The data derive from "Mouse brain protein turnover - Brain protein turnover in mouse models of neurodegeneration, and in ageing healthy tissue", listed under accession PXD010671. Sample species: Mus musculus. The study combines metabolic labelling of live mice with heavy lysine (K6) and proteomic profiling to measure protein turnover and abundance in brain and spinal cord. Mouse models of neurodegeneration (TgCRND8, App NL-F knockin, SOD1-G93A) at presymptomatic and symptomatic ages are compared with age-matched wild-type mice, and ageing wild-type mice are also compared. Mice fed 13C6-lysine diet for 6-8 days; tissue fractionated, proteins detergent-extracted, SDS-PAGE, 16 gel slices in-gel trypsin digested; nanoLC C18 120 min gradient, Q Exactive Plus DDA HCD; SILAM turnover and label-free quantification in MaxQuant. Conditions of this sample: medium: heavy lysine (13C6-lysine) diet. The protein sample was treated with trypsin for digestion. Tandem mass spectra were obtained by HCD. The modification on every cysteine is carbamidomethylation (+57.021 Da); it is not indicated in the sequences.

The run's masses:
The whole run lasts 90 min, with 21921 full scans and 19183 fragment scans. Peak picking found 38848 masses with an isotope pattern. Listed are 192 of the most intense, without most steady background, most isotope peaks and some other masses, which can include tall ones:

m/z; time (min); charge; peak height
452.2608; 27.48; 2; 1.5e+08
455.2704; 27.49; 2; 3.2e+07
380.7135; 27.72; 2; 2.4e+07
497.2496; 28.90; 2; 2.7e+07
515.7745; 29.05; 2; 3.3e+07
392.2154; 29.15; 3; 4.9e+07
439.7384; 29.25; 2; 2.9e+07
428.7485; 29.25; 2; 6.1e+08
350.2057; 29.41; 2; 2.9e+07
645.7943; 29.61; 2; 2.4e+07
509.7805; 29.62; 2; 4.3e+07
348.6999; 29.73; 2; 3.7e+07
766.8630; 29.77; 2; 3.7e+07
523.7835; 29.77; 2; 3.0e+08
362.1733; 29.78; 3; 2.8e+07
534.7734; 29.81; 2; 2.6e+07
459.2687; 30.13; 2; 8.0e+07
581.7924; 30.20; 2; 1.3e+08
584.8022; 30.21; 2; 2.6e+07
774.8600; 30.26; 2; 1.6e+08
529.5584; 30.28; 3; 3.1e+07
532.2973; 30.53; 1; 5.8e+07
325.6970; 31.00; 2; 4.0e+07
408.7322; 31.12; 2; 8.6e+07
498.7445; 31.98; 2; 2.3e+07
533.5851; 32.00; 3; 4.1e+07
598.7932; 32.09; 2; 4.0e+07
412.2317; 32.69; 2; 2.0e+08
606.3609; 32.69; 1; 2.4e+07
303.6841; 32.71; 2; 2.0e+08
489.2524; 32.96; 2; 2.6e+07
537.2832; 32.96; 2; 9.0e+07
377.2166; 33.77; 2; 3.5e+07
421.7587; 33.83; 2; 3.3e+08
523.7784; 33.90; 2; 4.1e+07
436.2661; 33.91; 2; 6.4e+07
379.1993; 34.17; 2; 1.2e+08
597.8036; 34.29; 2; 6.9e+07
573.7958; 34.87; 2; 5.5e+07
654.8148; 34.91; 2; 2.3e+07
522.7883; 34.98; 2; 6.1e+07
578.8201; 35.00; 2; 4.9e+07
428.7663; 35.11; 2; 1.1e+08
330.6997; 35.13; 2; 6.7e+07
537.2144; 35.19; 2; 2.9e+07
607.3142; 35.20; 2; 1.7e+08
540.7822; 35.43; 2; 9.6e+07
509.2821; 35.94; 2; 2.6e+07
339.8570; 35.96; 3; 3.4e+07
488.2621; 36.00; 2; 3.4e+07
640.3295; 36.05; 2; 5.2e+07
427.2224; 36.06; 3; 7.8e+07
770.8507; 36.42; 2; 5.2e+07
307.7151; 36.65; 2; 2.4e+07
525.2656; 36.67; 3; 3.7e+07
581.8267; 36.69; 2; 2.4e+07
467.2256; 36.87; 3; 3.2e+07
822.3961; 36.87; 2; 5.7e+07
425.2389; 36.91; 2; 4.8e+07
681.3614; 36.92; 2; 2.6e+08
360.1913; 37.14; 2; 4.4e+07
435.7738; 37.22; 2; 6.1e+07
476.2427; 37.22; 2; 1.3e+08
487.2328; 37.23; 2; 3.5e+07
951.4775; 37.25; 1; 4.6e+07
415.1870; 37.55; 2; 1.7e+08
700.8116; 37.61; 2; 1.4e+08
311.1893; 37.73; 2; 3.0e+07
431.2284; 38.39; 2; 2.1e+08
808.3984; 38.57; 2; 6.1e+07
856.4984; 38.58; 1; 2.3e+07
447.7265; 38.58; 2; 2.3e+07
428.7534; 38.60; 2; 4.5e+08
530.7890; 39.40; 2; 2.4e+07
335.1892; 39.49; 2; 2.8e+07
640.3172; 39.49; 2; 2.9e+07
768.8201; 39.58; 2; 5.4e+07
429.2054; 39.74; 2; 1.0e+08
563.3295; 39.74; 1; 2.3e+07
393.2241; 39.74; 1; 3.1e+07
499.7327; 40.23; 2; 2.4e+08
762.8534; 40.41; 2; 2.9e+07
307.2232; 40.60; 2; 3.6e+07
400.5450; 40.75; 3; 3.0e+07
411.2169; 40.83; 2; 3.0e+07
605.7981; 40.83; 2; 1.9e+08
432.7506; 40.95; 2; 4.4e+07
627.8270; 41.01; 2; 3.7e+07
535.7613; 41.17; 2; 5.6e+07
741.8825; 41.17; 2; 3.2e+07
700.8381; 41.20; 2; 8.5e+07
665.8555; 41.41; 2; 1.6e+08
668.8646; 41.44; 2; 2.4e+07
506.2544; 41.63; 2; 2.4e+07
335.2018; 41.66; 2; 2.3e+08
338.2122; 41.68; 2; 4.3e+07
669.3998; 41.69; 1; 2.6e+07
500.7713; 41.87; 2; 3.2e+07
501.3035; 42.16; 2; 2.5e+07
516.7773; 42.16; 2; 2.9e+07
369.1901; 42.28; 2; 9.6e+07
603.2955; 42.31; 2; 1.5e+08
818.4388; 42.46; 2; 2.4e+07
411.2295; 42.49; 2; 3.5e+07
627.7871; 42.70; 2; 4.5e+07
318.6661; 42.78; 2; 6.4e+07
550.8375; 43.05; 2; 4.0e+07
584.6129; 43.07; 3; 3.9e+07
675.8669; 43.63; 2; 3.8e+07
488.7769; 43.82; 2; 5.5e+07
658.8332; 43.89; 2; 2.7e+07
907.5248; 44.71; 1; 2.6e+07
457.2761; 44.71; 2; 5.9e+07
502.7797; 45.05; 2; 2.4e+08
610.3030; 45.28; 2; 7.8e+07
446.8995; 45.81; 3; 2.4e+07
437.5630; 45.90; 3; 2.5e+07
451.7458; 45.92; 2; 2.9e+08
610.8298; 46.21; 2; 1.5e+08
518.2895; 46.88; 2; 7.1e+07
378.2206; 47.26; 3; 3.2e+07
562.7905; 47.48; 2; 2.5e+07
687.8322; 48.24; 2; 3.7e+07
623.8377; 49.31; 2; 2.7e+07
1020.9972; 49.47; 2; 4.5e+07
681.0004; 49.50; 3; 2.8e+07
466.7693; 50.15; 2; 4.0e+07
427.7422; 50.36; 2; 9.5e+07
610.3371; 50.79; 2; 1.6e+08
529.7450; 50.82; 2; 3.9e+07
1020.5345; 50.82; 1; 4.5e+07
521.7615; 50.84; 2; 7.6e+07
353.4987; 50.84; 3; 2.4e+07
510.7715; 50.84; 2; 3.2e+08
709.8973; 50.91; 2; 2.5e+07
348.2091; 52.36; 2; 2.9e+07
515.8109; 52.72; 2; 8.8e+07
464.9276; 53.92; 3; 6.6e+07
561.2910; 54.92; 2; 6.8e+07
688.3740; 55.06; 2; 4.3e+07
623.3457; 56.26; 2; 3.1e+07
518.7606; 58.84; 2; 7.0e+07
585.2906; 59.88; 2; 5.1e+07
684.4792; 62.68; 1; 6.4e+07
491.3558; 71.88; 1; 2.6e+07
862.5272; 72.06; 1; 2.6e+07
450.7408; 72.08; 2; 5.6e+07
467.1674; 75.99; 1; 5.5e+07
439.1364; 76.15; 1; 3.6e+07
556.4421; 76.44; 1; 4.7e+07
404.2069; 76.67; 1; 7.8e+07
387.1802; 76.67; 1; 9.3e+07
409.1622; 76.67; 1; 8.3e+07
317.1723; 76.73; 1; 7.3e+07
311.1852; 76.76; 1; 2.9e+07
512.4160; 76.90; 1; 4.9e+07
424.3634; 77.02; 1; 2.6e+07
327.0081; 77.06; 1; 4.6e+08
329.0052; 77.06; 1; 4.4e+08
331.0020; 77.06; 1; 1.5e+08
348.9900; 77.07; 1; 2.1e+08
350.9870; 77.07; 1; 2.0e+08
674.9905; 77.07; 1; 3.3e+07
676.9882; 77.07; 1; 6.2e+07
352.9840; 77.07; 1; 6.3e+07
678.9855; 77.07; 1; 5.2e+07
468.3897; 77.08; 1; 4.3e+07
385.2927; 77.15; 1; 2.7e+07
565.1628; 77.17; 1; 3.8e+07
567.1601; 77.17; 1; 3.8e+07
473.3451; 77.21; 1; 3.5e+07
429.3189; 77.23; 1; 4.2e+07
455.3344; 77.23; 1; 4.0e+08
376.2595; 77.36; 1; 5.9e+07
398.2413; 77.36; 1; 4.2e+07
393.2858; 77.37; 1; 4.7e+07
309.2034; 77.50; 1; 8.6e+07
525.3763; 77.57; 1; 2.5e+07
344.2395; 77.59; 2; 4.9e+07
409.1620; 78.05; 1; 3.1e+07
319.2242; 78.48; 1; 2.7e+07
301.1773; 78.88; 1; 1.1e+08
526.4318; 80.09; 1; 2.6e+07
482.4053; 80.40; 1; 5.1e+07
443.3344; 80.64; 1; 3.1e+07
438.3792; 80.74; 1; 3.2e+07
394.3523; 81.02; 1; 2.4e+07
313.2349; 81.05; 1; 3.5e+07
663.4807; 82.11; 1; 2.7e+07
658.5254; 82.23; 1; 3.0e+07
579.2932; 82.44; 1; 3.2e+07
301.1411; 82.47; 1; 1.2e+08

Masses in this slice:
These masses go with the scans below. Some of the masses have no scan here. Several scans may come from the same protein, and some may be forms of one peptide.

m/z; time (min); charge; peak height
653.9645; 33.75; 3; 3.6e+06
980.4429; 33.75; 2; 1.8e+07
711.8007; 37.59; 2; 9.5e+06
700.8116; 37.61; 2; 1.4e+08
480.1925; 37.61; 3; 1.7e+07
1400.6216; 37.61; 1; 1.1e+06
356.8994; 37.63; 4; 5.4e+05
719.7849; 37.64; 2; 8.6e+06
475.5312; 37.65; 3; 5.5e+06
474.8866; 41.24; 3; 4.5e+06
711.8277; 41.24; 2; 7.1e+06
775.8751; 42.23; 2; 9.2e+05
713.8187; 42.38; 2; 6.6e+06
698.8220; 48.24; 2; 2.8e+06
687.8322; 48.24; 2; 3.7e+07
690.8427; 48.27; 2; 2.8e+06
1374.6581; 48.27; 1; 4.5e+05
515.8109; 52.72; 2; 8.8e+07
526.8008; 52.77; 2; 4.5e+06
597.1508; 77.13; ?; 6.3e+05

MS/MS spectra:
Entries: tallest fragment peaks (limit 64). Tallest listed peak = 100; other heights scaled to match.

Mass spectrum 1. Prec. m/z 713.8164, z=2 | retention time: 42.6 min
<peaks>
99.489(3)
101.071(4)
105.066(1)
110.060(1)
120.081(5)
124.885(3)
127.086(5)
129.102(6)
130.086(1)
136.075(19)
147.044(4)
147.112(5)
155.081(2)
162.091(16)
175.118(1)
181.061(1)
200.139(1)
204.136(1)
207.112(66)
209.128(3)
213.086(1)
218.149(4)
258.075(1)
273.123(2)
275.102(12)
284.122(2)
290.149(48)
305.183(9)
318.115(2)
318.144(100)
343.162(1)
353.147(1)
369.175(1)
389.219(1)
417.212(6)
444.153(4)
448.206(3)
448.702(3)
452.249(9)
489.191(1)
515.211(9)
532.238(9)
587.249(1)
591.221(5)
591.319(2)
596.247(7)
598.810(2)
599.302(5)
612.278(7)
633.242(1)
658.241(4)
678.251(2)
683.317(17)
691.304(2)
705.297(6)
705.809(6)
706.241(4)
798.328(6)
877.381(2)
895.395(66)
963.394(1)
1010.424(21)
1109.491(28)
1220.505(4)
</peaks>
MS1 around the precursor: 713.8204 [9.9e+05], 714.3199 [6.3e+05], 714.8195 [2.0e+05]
ID: (+26.02)-YQVDPDACFSAK [good]
Assignments: 101.071 = Q immonium, 120.081 = F immonium, 129.102 = y1-H2O, 130.086 = y1-NH3, 136.075 = Y immonium, 147.112 = y1, 162.091 = a1, 200.139 = y2-H2O, 213.086 = internal DP, 218.149 = y2, 284.122 = internal PDA, 290.149 = a2, 305.183 = y3, 318.144 = b2, 343.162 = internal QVD, 389.219 = a3, 417.212 = b3, 444.153 = internal PDAC, 448.206 = y8^2, 452.249 = y4, 515.211 = b4-NH3, 532.238 = b4, 591.221 = internal PDACF, 612.278 = y5, 678.251 = internal PDACFS, 683.317 = y6, 705.297 = parent-NH3^2, 798.328 = b7-NH3, 877.381 = y8-H2O, 895.395 = y8, 1010.424 = y9, 1109.491 = y10

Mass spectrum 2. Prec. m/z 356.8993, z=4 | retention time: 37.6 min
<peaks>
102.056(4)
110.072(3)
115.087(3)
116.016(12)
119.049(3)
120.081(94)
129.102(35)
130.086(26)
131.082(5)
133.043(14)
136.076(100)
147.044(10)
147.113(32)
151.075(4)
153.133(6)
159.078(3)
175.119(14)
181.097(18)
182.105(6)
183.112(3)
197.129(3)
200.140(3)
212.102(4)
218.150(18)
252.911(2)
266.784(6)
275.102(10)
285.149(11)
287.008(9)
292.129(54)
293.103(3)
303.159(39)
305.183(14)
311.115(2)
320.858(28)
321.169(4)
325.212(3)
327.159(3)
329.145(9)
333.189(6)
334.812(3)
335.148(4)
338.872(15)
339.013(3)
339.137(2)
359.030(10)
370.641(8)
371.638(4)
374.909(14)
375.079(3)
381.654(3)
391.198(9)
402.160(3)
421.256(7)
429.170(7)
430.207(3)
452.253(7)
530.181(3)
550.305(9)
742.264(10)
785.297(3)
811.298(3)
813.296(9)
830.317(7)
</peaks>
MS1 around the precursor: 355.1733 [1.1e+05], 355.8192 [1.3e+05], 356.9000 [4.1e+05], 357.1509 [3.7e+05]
Against scan 1, the neutral mass is about 2.05 Da lighter. Shared peaks include scan 1's y1, y2, y3 and y4. Moved by the same mass: that scan's b4 to 530.181.
ID: YQVDPDACFSAK with an aluminium ion in place of three protons (+23.958 Da); the site is not settled [good]
Assignments: 120.081 = F immonium, 129.102 = y1-H2O, 130.086 = y1-NH3, 131.082 = internal SA-CO, 133.043 = C(cam) immonium, 136.076 = Y immonium, 147.113 = y1, 159.078 = internal SA, 200.140 = y2-H2O, 218.150 = y2, 275.102 = b2-NH3, 292.129 = b2, 305.183 = y3, 391.198 = b3, 452.253 = y4, 530.181 = b4, 742.264 = b6, 813.296 = b7

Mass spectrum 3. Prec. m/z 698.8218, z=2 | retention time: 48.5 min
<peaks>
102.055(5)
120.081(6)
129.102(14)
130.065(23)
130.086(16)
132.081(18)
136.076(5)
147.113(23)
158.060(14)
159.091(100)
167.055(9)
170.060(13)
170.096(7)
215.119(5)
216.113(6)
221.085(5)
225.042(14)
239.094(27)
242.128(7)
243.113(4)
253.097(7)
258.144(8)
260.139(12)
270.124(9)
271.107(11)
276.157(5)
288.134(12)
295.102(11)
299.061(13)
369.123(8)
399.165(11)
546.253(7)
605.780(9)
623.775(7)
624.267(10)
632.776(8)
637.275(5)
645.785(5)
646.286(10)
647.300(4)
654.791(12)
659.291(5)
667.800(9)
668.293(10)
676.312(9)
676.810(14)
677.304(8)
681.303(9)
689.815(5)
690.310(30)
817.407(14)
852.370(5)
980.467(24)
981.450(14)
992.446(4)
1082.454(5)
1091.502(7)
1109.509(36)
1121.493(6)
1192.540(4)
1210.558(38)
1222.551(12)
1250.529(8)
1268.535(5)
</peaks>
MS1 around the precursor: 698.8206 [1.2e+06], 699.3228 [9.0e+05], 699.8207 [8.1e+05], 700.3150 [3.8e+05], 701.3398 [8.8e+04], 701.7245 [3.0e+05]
ID: unknown

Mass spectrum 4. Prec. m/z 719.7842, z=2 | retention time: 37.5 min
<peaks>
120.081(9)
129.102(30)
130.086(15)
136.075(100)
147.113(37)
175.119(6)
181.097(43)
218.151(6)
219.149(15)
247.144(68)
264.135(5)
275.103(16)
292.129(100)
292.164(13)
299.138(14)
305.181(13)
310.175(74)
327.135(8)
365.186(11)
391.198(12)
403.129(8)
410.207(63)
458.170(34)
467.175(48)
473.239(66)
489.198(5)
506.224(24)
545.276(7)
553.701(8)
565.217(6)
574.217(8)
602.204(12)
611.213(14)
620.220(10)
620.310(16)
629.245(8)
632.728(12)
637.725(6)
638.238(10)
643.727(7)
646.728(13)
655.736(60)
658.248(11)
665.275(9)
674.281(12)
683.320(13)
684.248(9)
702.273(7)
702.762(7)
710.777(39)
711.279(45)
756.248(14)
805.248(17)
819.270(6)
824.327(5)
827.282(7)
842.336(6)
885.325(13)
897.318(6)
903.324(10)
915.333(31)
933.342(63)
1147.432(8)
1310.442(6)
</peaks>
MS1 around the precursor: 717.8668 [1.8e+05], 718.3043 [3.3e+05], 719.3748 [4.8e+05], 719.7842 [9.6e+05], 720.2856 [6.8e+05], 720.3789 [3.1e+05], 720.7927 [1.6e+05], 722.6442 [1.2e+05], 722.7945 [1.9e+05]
Against scan 1, the neutral mass is about 11.94 Da heavier. Shared peaks include scan 1's y1, y2, y3 and y6.
ID: YQVDPDACFSAK with a calcium ion in place of two protons (+37.947 Da) (unlocalised) [good]
Assignments: 120.081 = F immonium, 129.102 = y1-H2O, 130.086 = y1-NH3, 136.075 = Y immonium, 147.113 = y1, 218.151 = y2, 264.135 = a2, 275.103 = b2-NH3, 292.129 = b2, 305.181 = y3, 391.198 = b3, 458.170 = y8-H2O^2, 467.175 = y8^2, 489.198 = b4-NH3, 506.224 = b4, 565.217 = y10-H2O^2, 574.217 = y10^2, 629.245 = y11-H2O^2, 683.320 = y6, 710.777 = parent-H2O^2, 711.279 = parent-H2O^2 M+1, 756.248 = b6, 819.270 = y7-NH3, 827.282 = b7, 915.333 = y8-H2O, 933.342 = y8, 1147.432 = y10

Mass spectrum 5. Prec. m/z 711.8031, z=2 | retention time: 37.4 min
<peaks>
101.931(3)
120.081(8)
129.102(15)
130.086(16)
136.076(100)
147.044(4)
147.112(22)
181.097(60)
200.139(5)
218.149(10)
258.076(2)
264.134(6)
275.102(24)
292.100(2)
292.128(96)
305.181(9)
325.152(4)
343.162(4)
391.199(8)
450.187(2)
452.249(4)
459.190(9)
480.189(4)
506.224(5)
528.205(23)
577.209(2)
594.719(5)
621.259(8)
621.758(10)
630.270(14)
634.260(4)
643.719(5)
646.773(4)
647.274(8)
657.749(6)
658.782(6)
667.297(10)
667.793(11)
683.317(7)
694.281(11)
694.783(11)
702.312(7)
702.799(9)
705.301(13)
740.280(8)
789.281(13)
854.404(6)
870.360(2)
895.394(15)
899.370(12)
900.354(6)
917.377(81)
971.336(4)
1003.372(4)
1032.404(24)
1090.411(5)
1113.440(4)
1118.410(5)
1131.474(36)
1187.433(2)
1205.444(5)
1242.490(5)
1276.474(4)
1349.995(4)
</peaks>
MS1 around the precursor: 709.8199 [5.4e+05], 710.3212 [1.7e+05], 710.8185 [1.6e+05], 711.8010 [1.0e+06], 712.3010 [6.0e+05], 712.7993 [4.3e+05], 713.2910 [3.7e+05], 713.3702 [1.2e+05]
Against scan 2, the neutral mass is about 1.98 Da lighter. Shared peaks include that scan's b2, b3, y1, y2, y3 and y4. Shifted by that mass: scan 2's b6 to 740.280.
ID: YQVDPDACFSAK with a sodium ion in place of a proton (+21.982 Da) (unlocalised) [good]
Assignments: 120.081 = F immonium, 129.102 = y1-H2O, 130.086 = y1-NH3, 136.076 = Y immonium, 147.112 = y1, 200.139 = y2-H2O, 218.149 = y2, 264.134 = a2, 275.102 = b2-NH3, 292.128 = b2, 305.181 = y3, 343.162 = internal QVD, 391.199 = b3, 450.187 = y8-H2O^2, 452.249 = y4, 459.190 = y8^2, 506.224 = b4, 621.259 = y11-H2O^2, 621.758 = y11-NH3^2, 630.270 = y11^2, 683.317 = y6, 702.799 = parent-H2O^2, 740.280 = b6, 899.370 = y8-H2O, 900.354 = y8-NH3, 917.377 = y8, 1032.404 = y9, 1118.410 = b9, 1131.474 = y10, 1187.433 = b10-H2O, 1205.444 = b10, 1242.490 = y11-NH3, 1276.474 = b11

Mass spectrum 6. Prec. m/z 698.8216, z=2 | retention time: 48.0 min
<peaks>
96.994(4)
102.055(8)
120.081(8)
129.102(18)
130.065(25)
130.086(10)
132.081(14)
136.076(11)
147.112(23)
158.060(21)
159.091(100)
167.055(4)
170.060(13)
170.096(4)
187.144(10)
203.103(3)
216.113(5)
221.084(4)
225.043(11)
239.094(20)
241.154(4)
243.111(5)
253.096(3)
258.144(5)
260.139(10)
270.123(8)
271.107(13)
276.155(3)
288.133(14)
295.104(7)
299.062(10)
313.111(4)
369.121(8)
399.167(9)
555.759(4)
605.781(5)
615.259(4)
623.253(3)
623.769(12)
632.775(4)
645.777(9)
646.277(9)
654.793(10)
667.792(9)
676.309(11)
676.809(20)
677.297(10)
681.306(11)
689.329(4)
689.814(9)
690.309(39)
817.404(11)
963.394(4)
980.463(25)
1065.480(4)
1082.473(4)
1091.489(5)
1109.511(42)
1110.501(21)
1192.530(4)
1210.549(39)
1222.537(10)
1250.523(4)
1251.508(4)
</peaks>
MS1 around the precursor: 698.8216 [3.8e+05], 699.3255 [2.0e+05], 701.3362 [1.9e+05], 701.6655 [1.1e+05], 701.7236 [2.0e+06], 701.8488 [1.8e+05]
ID: WTEYGLTFTEK with a sodium ion in place of a proton (+21.982 Da); the site is not settled [good]
Assignments: 102.055 = E immonium, 120.081 = F immonium, 129.102 = y1-H2O, 130.086 = y1-NH3, 136.076 = Y immonium, 147.112 = y1, 159.091 = W immonium, 260.139 = a2, 270.123 = b2-H2O, 288.133 = b2, 399.167 = b3-H2O, 605.781 = y10^2, 689.814 = parent-H2O^2, 690.309 = parent-NH3^2, 817.404 = y7, 980.463 = y8, 1091.489 = y9-H2O, 1109.511 = y9, 1192.530 = y10-H2O, 1210.549 = y10, 1222.537 = a10, 1250.523 = b10

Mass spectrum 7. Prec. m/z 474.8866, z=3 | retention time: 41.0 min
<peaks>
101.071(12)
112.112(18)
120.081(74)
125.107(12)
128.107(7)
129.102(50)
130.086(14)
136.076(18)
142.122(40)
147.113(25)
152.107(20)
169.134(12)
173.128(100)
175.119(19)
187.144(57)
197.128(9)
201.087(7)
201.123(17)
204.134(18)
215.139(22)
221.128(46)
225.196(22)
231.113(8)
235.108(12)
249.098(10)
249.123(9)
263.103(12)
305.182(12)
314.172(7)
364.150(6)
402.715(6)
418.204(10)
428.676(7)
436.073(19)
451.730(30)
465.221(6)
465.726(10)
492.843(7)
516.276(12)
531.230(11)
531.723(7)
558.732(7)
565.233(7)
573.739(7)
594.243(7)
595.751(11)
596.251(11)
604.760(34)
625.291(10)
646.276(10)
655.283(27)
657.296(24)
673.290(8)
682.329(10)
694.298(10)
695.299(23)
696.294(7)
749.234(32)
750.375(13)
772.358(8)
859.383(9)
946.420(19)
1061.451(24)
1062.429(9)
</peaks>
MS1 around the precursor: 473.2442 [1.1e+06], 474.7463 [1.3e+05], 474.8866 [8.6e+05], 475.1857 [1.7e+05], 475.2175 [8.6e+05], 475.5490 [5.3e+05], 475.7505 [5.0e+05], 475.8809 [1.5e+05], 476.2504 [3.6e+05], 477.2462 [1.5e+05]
ID: unidentified

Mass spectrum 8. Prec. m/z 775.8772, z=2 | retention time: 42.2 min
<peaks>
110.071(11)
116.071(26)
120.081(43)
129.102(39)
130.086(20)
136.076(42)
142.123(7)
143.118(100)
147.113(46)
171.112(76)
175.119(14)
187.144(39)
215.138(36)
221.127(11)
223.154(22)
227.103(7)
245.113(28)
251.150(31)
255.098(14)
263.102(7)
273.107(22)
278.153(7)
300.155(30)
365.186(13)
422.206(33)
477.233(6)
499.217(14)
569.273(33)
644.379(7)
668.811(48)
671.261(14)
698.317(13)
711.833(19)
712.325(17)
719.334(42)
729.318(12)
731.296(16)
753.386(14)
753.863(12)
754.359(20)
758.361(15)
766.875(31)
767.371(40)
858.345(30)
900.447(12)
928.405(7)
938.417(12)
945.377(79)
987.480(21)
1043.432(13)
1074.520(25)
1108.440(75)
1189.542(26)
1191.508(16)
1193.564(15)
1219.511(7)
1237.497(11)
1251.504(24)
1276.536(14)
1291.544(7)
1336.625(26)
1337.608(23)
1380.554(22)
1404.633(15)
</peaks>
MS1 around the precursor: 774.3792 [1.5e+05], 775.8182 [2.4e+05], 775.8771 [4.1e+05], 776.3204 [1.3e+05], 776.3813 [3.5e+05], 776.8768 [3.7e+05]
ID: not identified

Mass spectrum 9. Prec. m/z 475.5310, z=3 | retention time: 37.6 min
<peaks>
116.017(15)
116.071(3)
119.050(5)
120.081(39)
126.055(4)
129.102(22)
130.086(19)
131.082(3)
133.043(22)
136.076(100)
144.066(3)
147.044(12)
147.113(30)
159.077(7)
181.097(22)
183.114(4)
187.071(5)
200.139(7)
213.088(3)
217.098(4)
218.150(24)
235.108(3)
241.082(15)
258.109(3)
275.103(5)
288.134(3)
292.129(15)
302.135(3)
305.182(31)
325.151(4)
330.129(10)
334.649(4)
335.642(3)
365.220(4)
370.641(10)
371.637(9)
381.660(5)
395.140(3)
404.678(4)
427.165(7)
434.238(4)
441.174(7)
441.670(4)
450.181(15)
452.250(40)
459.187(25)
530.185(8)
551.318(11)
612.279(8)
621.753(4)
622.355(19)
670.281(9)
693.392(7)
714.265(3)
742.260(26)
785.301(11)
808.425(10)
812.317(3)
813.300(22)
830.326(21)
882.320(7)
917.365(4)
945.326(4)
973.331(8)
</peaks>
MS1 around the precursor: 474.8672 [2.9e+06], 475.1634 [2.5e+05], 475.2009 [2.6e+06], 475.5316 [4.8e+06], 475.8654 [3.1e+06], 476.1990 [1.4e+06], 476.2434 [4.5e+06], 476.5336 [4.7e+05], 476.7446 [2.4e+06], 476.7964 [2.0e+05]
Same neutral mass as scan 2, at another charge and at about the same time. The peaks in common include that scan's b2, b4, b6, b7, y1, y2, y3 and y4.
ID: YQVDPDACFSAK and an aluminium ion in place of three protons (+23.958 Da), position not fixed by the fragments [good]
Assignments: 120.081 = F immonium, 129.102 = y1-H2O, 130.086 = y1-NH3, 131.082 = internal SA-CO, 133.043 = C(cam) immonium, 136.076 = Y immonium, 147.113 = y1, 159.077 = internal SA, 187.071 = internal DA, 200.139 = y2-H2O, 213.088 = internal PD, 217.098 = internal FS-H2O, 218.150 = y2, 235.108 = internal FS, 275.103 = b2-NH3, 292.129 = b2, 305.182 = y3, 395.140 = internal CFS, 434.238 = y4-H2O, 452.250 = y4, 530.185 = b4, 612.279 = y5, 714.265 = a6, 742.260 = b6, 785.301 = a7, 813.300 = b7, 973.331 = b8

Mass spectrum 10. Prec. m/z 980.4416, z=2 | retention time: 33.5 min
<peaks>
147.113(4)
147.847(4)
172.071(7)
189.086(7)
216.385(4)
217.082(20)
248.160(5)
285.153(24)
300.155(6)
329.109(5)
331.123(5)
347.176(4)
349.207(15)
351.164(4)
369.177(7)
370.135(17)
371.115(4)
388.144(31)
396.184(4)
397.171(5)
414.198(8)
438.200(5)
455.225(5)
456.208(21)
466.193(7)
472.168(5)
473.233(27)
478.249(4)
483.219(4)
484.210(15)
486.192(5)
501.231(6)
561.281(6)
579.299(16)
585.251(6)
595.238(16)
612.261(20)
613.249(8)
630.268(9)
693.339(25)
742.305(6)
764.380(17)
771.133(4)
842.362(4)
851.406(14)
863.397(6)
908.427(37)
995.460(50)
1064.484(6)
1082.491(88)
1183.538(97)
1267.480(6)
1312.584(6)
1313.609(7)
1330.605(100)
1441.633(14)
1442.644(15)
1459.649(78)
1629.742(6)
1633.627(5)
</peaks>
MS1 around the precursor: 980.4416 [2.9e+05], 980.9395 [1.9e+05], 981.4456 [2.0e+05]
ID: SENGLEFTSSGSANTETTK [firm]
Assignments: 147.113 = y1, 172.071 = internal NG, 189.086 = a2, 217.082 = b2, 248.160 = y2, 285.153 = internal NGL, 300.155 = internal GLE, 331.123 = b3, 349.207 = y3, 370.135 = b4-H2O, 371.115 = b4-NH3, 388.144 = b4, 414.198 = internal ENGL, 473.233 = a5, 478.249 = y4, 483.219 = b5-H2O, 501.231 = b5, 561.281 = y5-H2O, 579.299 = y5, 612.261 = b6-H2O, 613.249 = b6-NH3, 630.268 = b6, 693.339 = y6, 764.380 = y7, 851.406 = y8, 863.397 = y17-H2O^2, 908.427 = y9, 995.460 = y10, 1064.484 = y11-H2O, 1082.491 = y11, 1183.538 = y12, 1330.605 = y13, 1441.633 = y14-H2O, 1442.644 = y14-H2O M+1, 1459.649 = y14, 1629.742 = y16

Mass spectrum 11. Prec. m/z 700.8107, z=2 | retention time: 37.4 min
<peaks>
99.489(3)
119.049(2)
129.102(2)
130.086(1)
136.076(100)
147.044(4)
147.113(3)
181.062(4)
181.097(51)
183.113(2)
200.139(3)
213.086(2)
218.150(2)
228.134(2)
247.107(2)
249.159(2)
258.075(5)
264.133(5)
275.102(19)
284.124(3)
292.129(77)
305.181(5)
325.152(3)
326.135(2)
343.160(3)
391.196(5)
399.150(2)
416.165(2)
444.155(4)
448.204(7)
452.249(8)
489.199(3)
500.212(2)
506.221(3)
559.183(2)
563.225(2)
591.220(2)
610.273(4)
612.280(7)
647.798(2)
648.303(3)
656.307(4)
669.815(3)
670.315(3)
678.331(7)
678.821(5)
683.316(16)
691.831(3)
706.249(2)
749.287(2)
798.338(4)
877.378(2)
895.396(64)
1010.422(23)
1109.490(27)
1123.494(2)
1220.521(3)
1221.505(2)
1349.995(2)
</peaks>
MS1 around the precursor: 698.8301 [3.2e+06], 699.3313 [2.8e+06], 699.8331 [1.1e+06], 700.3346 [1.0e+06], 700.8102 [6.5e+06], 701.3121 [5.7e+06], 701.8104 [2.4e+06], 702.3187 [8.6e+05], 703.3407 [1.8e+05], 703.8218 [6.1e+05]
Relative to scan 5, this peptide measures about 21.98 Da lighter. The peaks in common include scan 5's b2, b3, b4, y1, y2, y3, y4 and y6. Shifted by that mass, divided by the ion's charge: that scan's y8 to 895.396, y8^2 to 448.204, y9 to 1010.422, y10 to 1109.490.
ID: YQVDPDACFSAK [firm]
Assignments: 129.102 = y1-H2O, 130.086 = y1-NH3, 136.076 = Y immonium, 147.113 = y1, 200.139 = y2-H2O, 213.086 = internal DP, 218.150 = y2, 228.134 = internal QV, 264.133 = a2, 275.102 = b2-NH3, 284.124 = internal PDA, 292.129 = b2, 305.181 = y3, 343.160 = internal QVD, 391.196 = b3, 399.150 = internal DPDA, 444.155 = internal PDAC, 448.204 = y8^2, 452.249 = y4, 489.199 = b4-NH3, 506.221 = b4, 591.220 = internal PDACF, 610.273 = y11-H2O^2, 612.280 = y5, 683.316 = y6, 798.338 = y7, 877.378 = y8-H2O, 895.396 = y8, 1010.422 = y9, 1109.490 = y10, 1220.521 = y11-NH3

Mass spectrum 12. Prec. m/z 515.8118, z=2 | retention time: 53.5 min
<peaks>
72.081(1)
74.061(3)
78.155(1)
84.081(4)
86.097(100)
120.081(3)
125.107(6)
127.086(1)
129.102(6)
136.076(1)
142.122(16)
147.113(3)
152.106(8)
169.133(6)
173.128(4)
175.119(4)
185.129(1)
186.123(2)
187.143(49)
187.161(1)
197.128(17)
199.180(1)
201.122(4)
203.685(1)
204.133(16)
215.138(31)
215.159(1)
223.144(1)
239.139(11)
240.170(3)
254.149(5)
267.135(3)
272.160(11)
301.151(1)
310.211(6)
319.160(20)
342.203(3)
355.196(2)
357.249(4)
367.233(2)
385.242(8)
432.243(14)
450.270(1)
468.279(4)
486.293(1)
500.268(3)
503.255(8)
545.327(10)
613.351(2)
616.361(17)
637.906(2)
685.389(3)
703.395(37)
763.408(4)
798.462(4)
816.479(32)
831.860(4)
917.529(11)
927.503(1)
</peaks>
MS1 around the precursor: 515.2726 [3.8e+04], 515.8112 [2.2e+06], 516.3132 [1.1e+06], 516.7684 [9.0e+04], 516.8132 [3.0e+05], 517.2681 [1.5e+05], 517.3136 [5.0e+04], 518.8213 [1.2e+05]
ID: LTLSALLDGK [tentative]; else LTLSALIDGK [tentative]
Mass alone cannot separate the I and L versions.
Assignments (top candidate): 74.061 = T immonium, 84.081 = K-NH3 immonium, 86.097 = L/I immonium, 129.102 = y1-H2O, 147.113 = y1, 173.128 = internal LS-CO, 185.129 = internal AL, 186.123 = y2-H2O, 187.143 = a2, 197.128 = b2-H2O, 201.122 = internal LS, 204.133 = y2, 215.138 = b2, 254.149 = internal LSA-H2O, 272.160 = internal LSA, 301.151 = y3-H2O, 310.211 = b3-H2O, 319.160 = y3, 342.203 = internal LLD, 385.242 = internal LSAL, 432.243 = y4, 468.279 = b5-H2O, 486.293 = b5, 545.327 = y5, 616.361 = y6, 685.389 = y7-H2O, 703.395 = y7, 798.462 = y8-H2O, 816.479 = y8, 917.529 = y9

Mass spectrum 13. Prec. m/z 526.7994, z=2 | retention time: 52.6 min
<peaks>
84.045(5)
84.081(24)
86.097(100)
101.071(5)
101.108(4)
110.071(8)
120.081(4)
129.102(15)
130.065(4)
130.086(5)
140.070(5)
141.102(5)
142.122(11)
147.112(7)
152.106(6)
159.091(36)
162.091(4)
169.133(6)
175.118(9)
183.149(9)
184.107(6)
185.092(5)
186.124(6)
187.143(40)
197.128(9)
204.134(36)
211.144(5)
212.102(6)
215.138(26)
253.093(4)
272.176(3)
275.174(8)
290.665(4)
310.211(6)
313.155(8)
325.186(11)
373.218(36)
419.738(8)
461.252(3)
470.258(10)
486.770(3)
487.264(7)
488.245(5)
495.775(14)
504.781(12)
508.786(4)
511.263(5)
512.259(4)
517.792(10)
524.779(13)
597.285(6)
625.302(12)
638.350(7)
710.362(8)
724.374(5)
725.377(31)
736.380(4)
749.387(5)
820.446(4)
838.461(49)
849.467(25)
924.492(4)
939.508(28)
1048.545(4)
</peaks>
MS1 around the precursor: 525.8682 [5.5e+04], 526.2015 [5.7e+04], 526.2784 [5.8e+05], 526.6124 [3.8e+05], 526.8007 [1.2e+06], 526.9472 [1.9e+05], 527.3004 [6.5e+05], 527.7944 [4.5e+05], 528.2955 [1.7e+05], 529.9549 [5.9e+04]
ID: LTLSALLDGK plus a sodium ion in place of a proton (+21.982 Da), site not determined [tentative]; else LTLSALIDGK and a sodium ion in place of a proton (+21.982 Da), position not fixed by the fragments [tentative]
Mass alone cannot separate the I and L versions.
Assignments (top candidate): 84.081 = K-NH3 immonium, 86.097 = L/I immonium, 101.108 = K immonium, 129.102 = y1-H2O, 130.086 = y1-NH3, 147.112 = y1, 186.124 = y2-H2O, 187.143 = a2, 197.128 = b2-H2O, 204.134 = y2, 215.138 = b2, 310.211 = b3-H2O, 419.738 = y8^2, 461.252 = y9-H2O^2, 470.258 = y9^2, 517.792 = parent-H2O^2, 638.350 = y6, 725.377 = y7, 820.446 = y8-H2O, 838.461 = y8, 849.467 = b8, 939.508 = y9

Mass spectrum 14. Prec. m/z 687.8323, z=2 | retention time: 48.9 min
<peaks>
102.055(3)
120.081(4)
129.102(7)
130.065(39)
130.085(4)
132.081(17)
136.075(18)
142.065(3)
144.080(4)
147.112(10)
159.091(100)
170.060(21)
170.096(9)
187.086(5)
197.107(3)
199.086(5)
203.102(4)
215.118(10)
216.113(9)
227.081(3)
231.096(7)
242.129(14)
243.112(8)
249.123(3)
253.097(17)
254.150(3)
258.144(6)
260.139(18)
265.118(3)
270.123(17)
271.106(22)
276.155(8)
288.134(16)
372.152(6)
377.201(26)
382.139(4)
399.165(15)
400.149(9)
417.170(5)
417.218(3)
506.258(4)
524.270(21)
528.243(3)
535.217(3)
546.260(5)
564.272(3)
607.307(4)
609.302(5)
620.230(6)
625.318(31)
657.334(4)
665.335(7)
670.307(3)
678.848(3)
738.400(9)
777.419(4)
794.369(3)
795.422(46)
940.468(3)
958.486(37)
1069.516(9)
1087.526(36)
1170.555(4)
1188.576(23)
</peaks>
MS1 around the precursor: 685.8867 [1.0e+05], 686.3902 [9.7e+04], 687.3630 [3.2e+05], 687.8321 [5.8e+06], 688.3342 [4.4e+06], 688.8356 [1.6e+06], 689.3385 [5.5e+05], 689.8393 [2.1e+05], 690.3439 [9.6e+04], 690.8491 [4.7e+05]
Relative to scan 6, the neutral mass is about 21.98 Da lighter. Shared peaks include scan 6's b2 and y1. Shifted by that mass: that scan's y7 to 795.422, y8 to 958.486, y9 to 1087.526, y10 to 1188.576.
ID: WTEYGLTFTEK [firm]
Assignments: 102.055 = E immonium, 120.081 = F immonium, 129.102 = y1-H2O, 130.085 = y1-NH3, 136.075 = Y immonium, 147.112 = y1, 159.091 = W immonium, 203.102 = internal TE-CO, 231.096 = internal TE, 249.123 = internal TF, 258.144 = y2-H2O, 260.139 = a2, 270.123 = b2-H2O, 276.155 = y2, 288.134 = b2, 377.201 = y3, 399.165 = b3-H2O, 506.258 = y4-H2O, 524.270 = y4, 607.307 = y5-H2O, 625.318 = y5, 738.400 = y6, 777.419 = y7-H2O, 795.422 = y7, 940.468 = y8-H2O, 958.486 = y8, 1069.516 = y9-H2O, 1087.526 = y9, 1170.555 = y10-H2O, 1188.576 = y10

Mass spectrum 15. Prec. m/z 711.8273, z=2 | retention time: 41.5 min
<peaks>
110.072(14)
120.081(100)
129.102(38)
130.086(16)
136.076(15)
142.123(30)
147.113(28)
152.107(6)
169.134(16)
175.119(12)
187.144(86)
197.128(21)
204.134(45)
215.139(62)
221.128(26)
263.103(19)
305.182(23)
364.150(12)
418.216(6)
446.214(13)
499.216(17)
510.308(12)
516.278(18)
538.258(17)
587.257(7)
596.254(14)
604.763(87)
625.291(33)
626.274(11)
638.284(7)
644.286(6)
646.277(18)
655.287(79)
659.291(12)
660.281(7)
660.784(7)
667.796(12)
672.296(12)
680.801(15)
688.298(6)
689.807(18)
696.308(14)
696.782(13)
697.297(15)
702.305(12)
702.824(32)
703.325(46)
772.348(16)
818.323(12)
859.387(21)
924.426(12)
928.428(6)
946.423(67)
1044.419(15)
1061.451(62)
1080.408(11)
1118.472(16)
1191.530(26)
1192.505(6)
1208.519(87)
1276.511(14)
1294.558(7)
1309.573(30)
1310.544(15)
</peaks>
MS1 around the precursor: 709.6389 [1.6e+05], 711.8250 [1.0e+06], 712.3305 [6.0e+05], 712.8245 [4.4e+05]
ID: no reliable match

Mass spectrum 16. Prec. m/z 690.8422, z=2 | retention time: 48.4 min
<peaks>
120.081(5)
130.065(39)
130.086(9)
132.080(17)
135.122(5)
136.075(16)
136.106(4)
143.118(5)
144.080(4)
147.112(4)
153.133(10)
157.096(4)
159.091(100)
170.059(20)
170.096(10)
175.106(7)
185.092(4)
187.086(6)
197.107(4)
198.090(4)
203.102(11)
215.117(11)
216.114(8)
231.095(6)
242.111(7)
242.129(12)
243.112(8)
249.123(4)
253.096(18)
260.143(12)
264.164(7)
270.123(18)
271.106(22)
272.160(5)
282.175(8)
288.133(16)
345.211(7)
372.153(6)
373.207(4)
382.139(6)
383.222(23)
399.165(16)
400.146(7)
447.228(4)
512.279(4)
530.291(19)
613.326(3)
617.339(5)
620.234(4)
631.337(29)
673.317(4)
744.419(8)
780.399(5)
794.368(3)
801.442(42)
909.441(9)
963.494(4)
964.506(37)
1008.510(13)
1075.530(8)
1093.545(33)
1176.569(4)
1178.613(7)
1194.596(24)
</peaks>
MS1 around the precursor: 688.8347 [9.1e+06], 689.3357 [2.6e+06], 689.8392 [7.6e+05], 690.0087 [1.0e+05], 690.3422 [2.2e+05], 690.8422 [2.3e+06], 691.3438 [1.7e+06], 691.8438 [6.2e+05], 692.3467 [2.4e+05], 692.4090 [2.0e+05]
Relative to scan 14, the neutral mass is about 6.02 Da heavier. Recurring here: that scan's b2. Shifted by that mass: scan 14's y1 to 153.133, y2 to 282.175, y3 to 383.222, y4 to 530.291, y5 to 631.337.
ID: WTEYGLTFTEK(+6.02) [firm]
Assignments: 120.081 = F immonium, 135.122 = y1-H2O, 136.075 = Y immonium, 136.106 = y1-NH3, 153.133 = y1, 159.091 = W immonium, 203.102 = internal TE-CO, 231.095 = internal TE, 249.123 = internal TF, 264.164 = y2-H2O, 270.123 = b2-H2O, 272.160 = internal GLT, 282.175 = y2, 288.133 = b2, 383.222 = y3, 399.165 = b3-H2O, 512.279 = y4-H2O, 530.291 = y4, 613.326 = y5-H2O, 631.337 = y5, 744.419 = y6, 801.442 = y7, 964.506 = y8, 1075.530 = y9-H2O, 1093.545 = y9, 1194.596 = y10

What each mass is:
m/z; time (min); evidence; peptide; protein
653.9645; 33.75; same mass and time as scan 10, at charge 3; SENGLEFTSSGSANTETTK; Vdac1
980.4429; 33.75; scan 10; SENGLEFTSSGSANTETTK; Vdac1
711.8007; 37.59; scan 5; YQVDPDACFSAK and a sodium ion in place of a proton (+21.982 Da), position not fixed by the fragments; Vdac1
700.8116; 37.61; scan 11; YQVDPDACFSAK; Vdac1
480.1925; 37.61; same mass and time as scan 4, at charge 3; YQVDPDACFSAK with a calcium ion in place of two protons (+37.947 Da); the site is not settled; Vdac1
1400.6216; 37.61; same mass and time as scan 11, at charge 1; YQVDPDACFSAK; Vdac1
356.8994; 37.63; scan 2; YQVDPDACFSAK and an aluminium ion in place of three protons (+23.958 Da), position not fixed by the fragments; Vdac1
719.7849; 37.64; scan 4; YQVDPDACFSAK plus a calcium ion in place of two protons (+37.947 Da), site not determined; Vdac1
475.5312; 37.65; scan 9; YQVDPDACFSAK + an aluminium ion in place of three protons (+23.958 Da) (site open); Vdac1
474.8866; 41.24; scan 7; not assigned; -
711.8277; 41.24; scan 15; not assigned; -
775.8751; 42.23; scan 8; not assigned; -
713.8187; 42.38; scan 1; (+26.02)-YQVDPDACFSAK; Vdac1
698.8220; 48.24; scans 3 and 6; WTEYGLTFTEK + a sodium ion in place of a proton (+21.982 Da) (site open); Vdac1
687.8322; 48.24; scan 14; WTEYGLTFTEK; Vdac1
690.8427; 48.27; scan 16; WTEYGLTFTEK(+6.02); Vdac1
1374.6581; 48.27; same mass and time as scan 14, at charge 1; WTEYGLTFTEK; Vdac1
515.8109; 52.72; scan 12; LTLSALLDGK (I or L uncertain); Vdac1 (or a close relative)
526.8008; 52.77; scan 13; LTLSALLDGK and a sodium ion in place of a proton (+21.982 Da), position not fixed by the fragments (I or L uncertain); Vdac1 (or a close relative)
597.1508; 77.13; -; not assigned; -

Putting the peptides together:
- Scans 1, 2, 4, 5, 6, 9, 10, 11, 12, 13, 14 and 16: 4 peptides of Non-selective voltage-gated ion channel VDAC1 (Vdac1, Q60932). These scans cover residues 48-66, 77-87, 238-249 and 270-279 of its 296 residues. 1 of the peptides could also come from a close relative.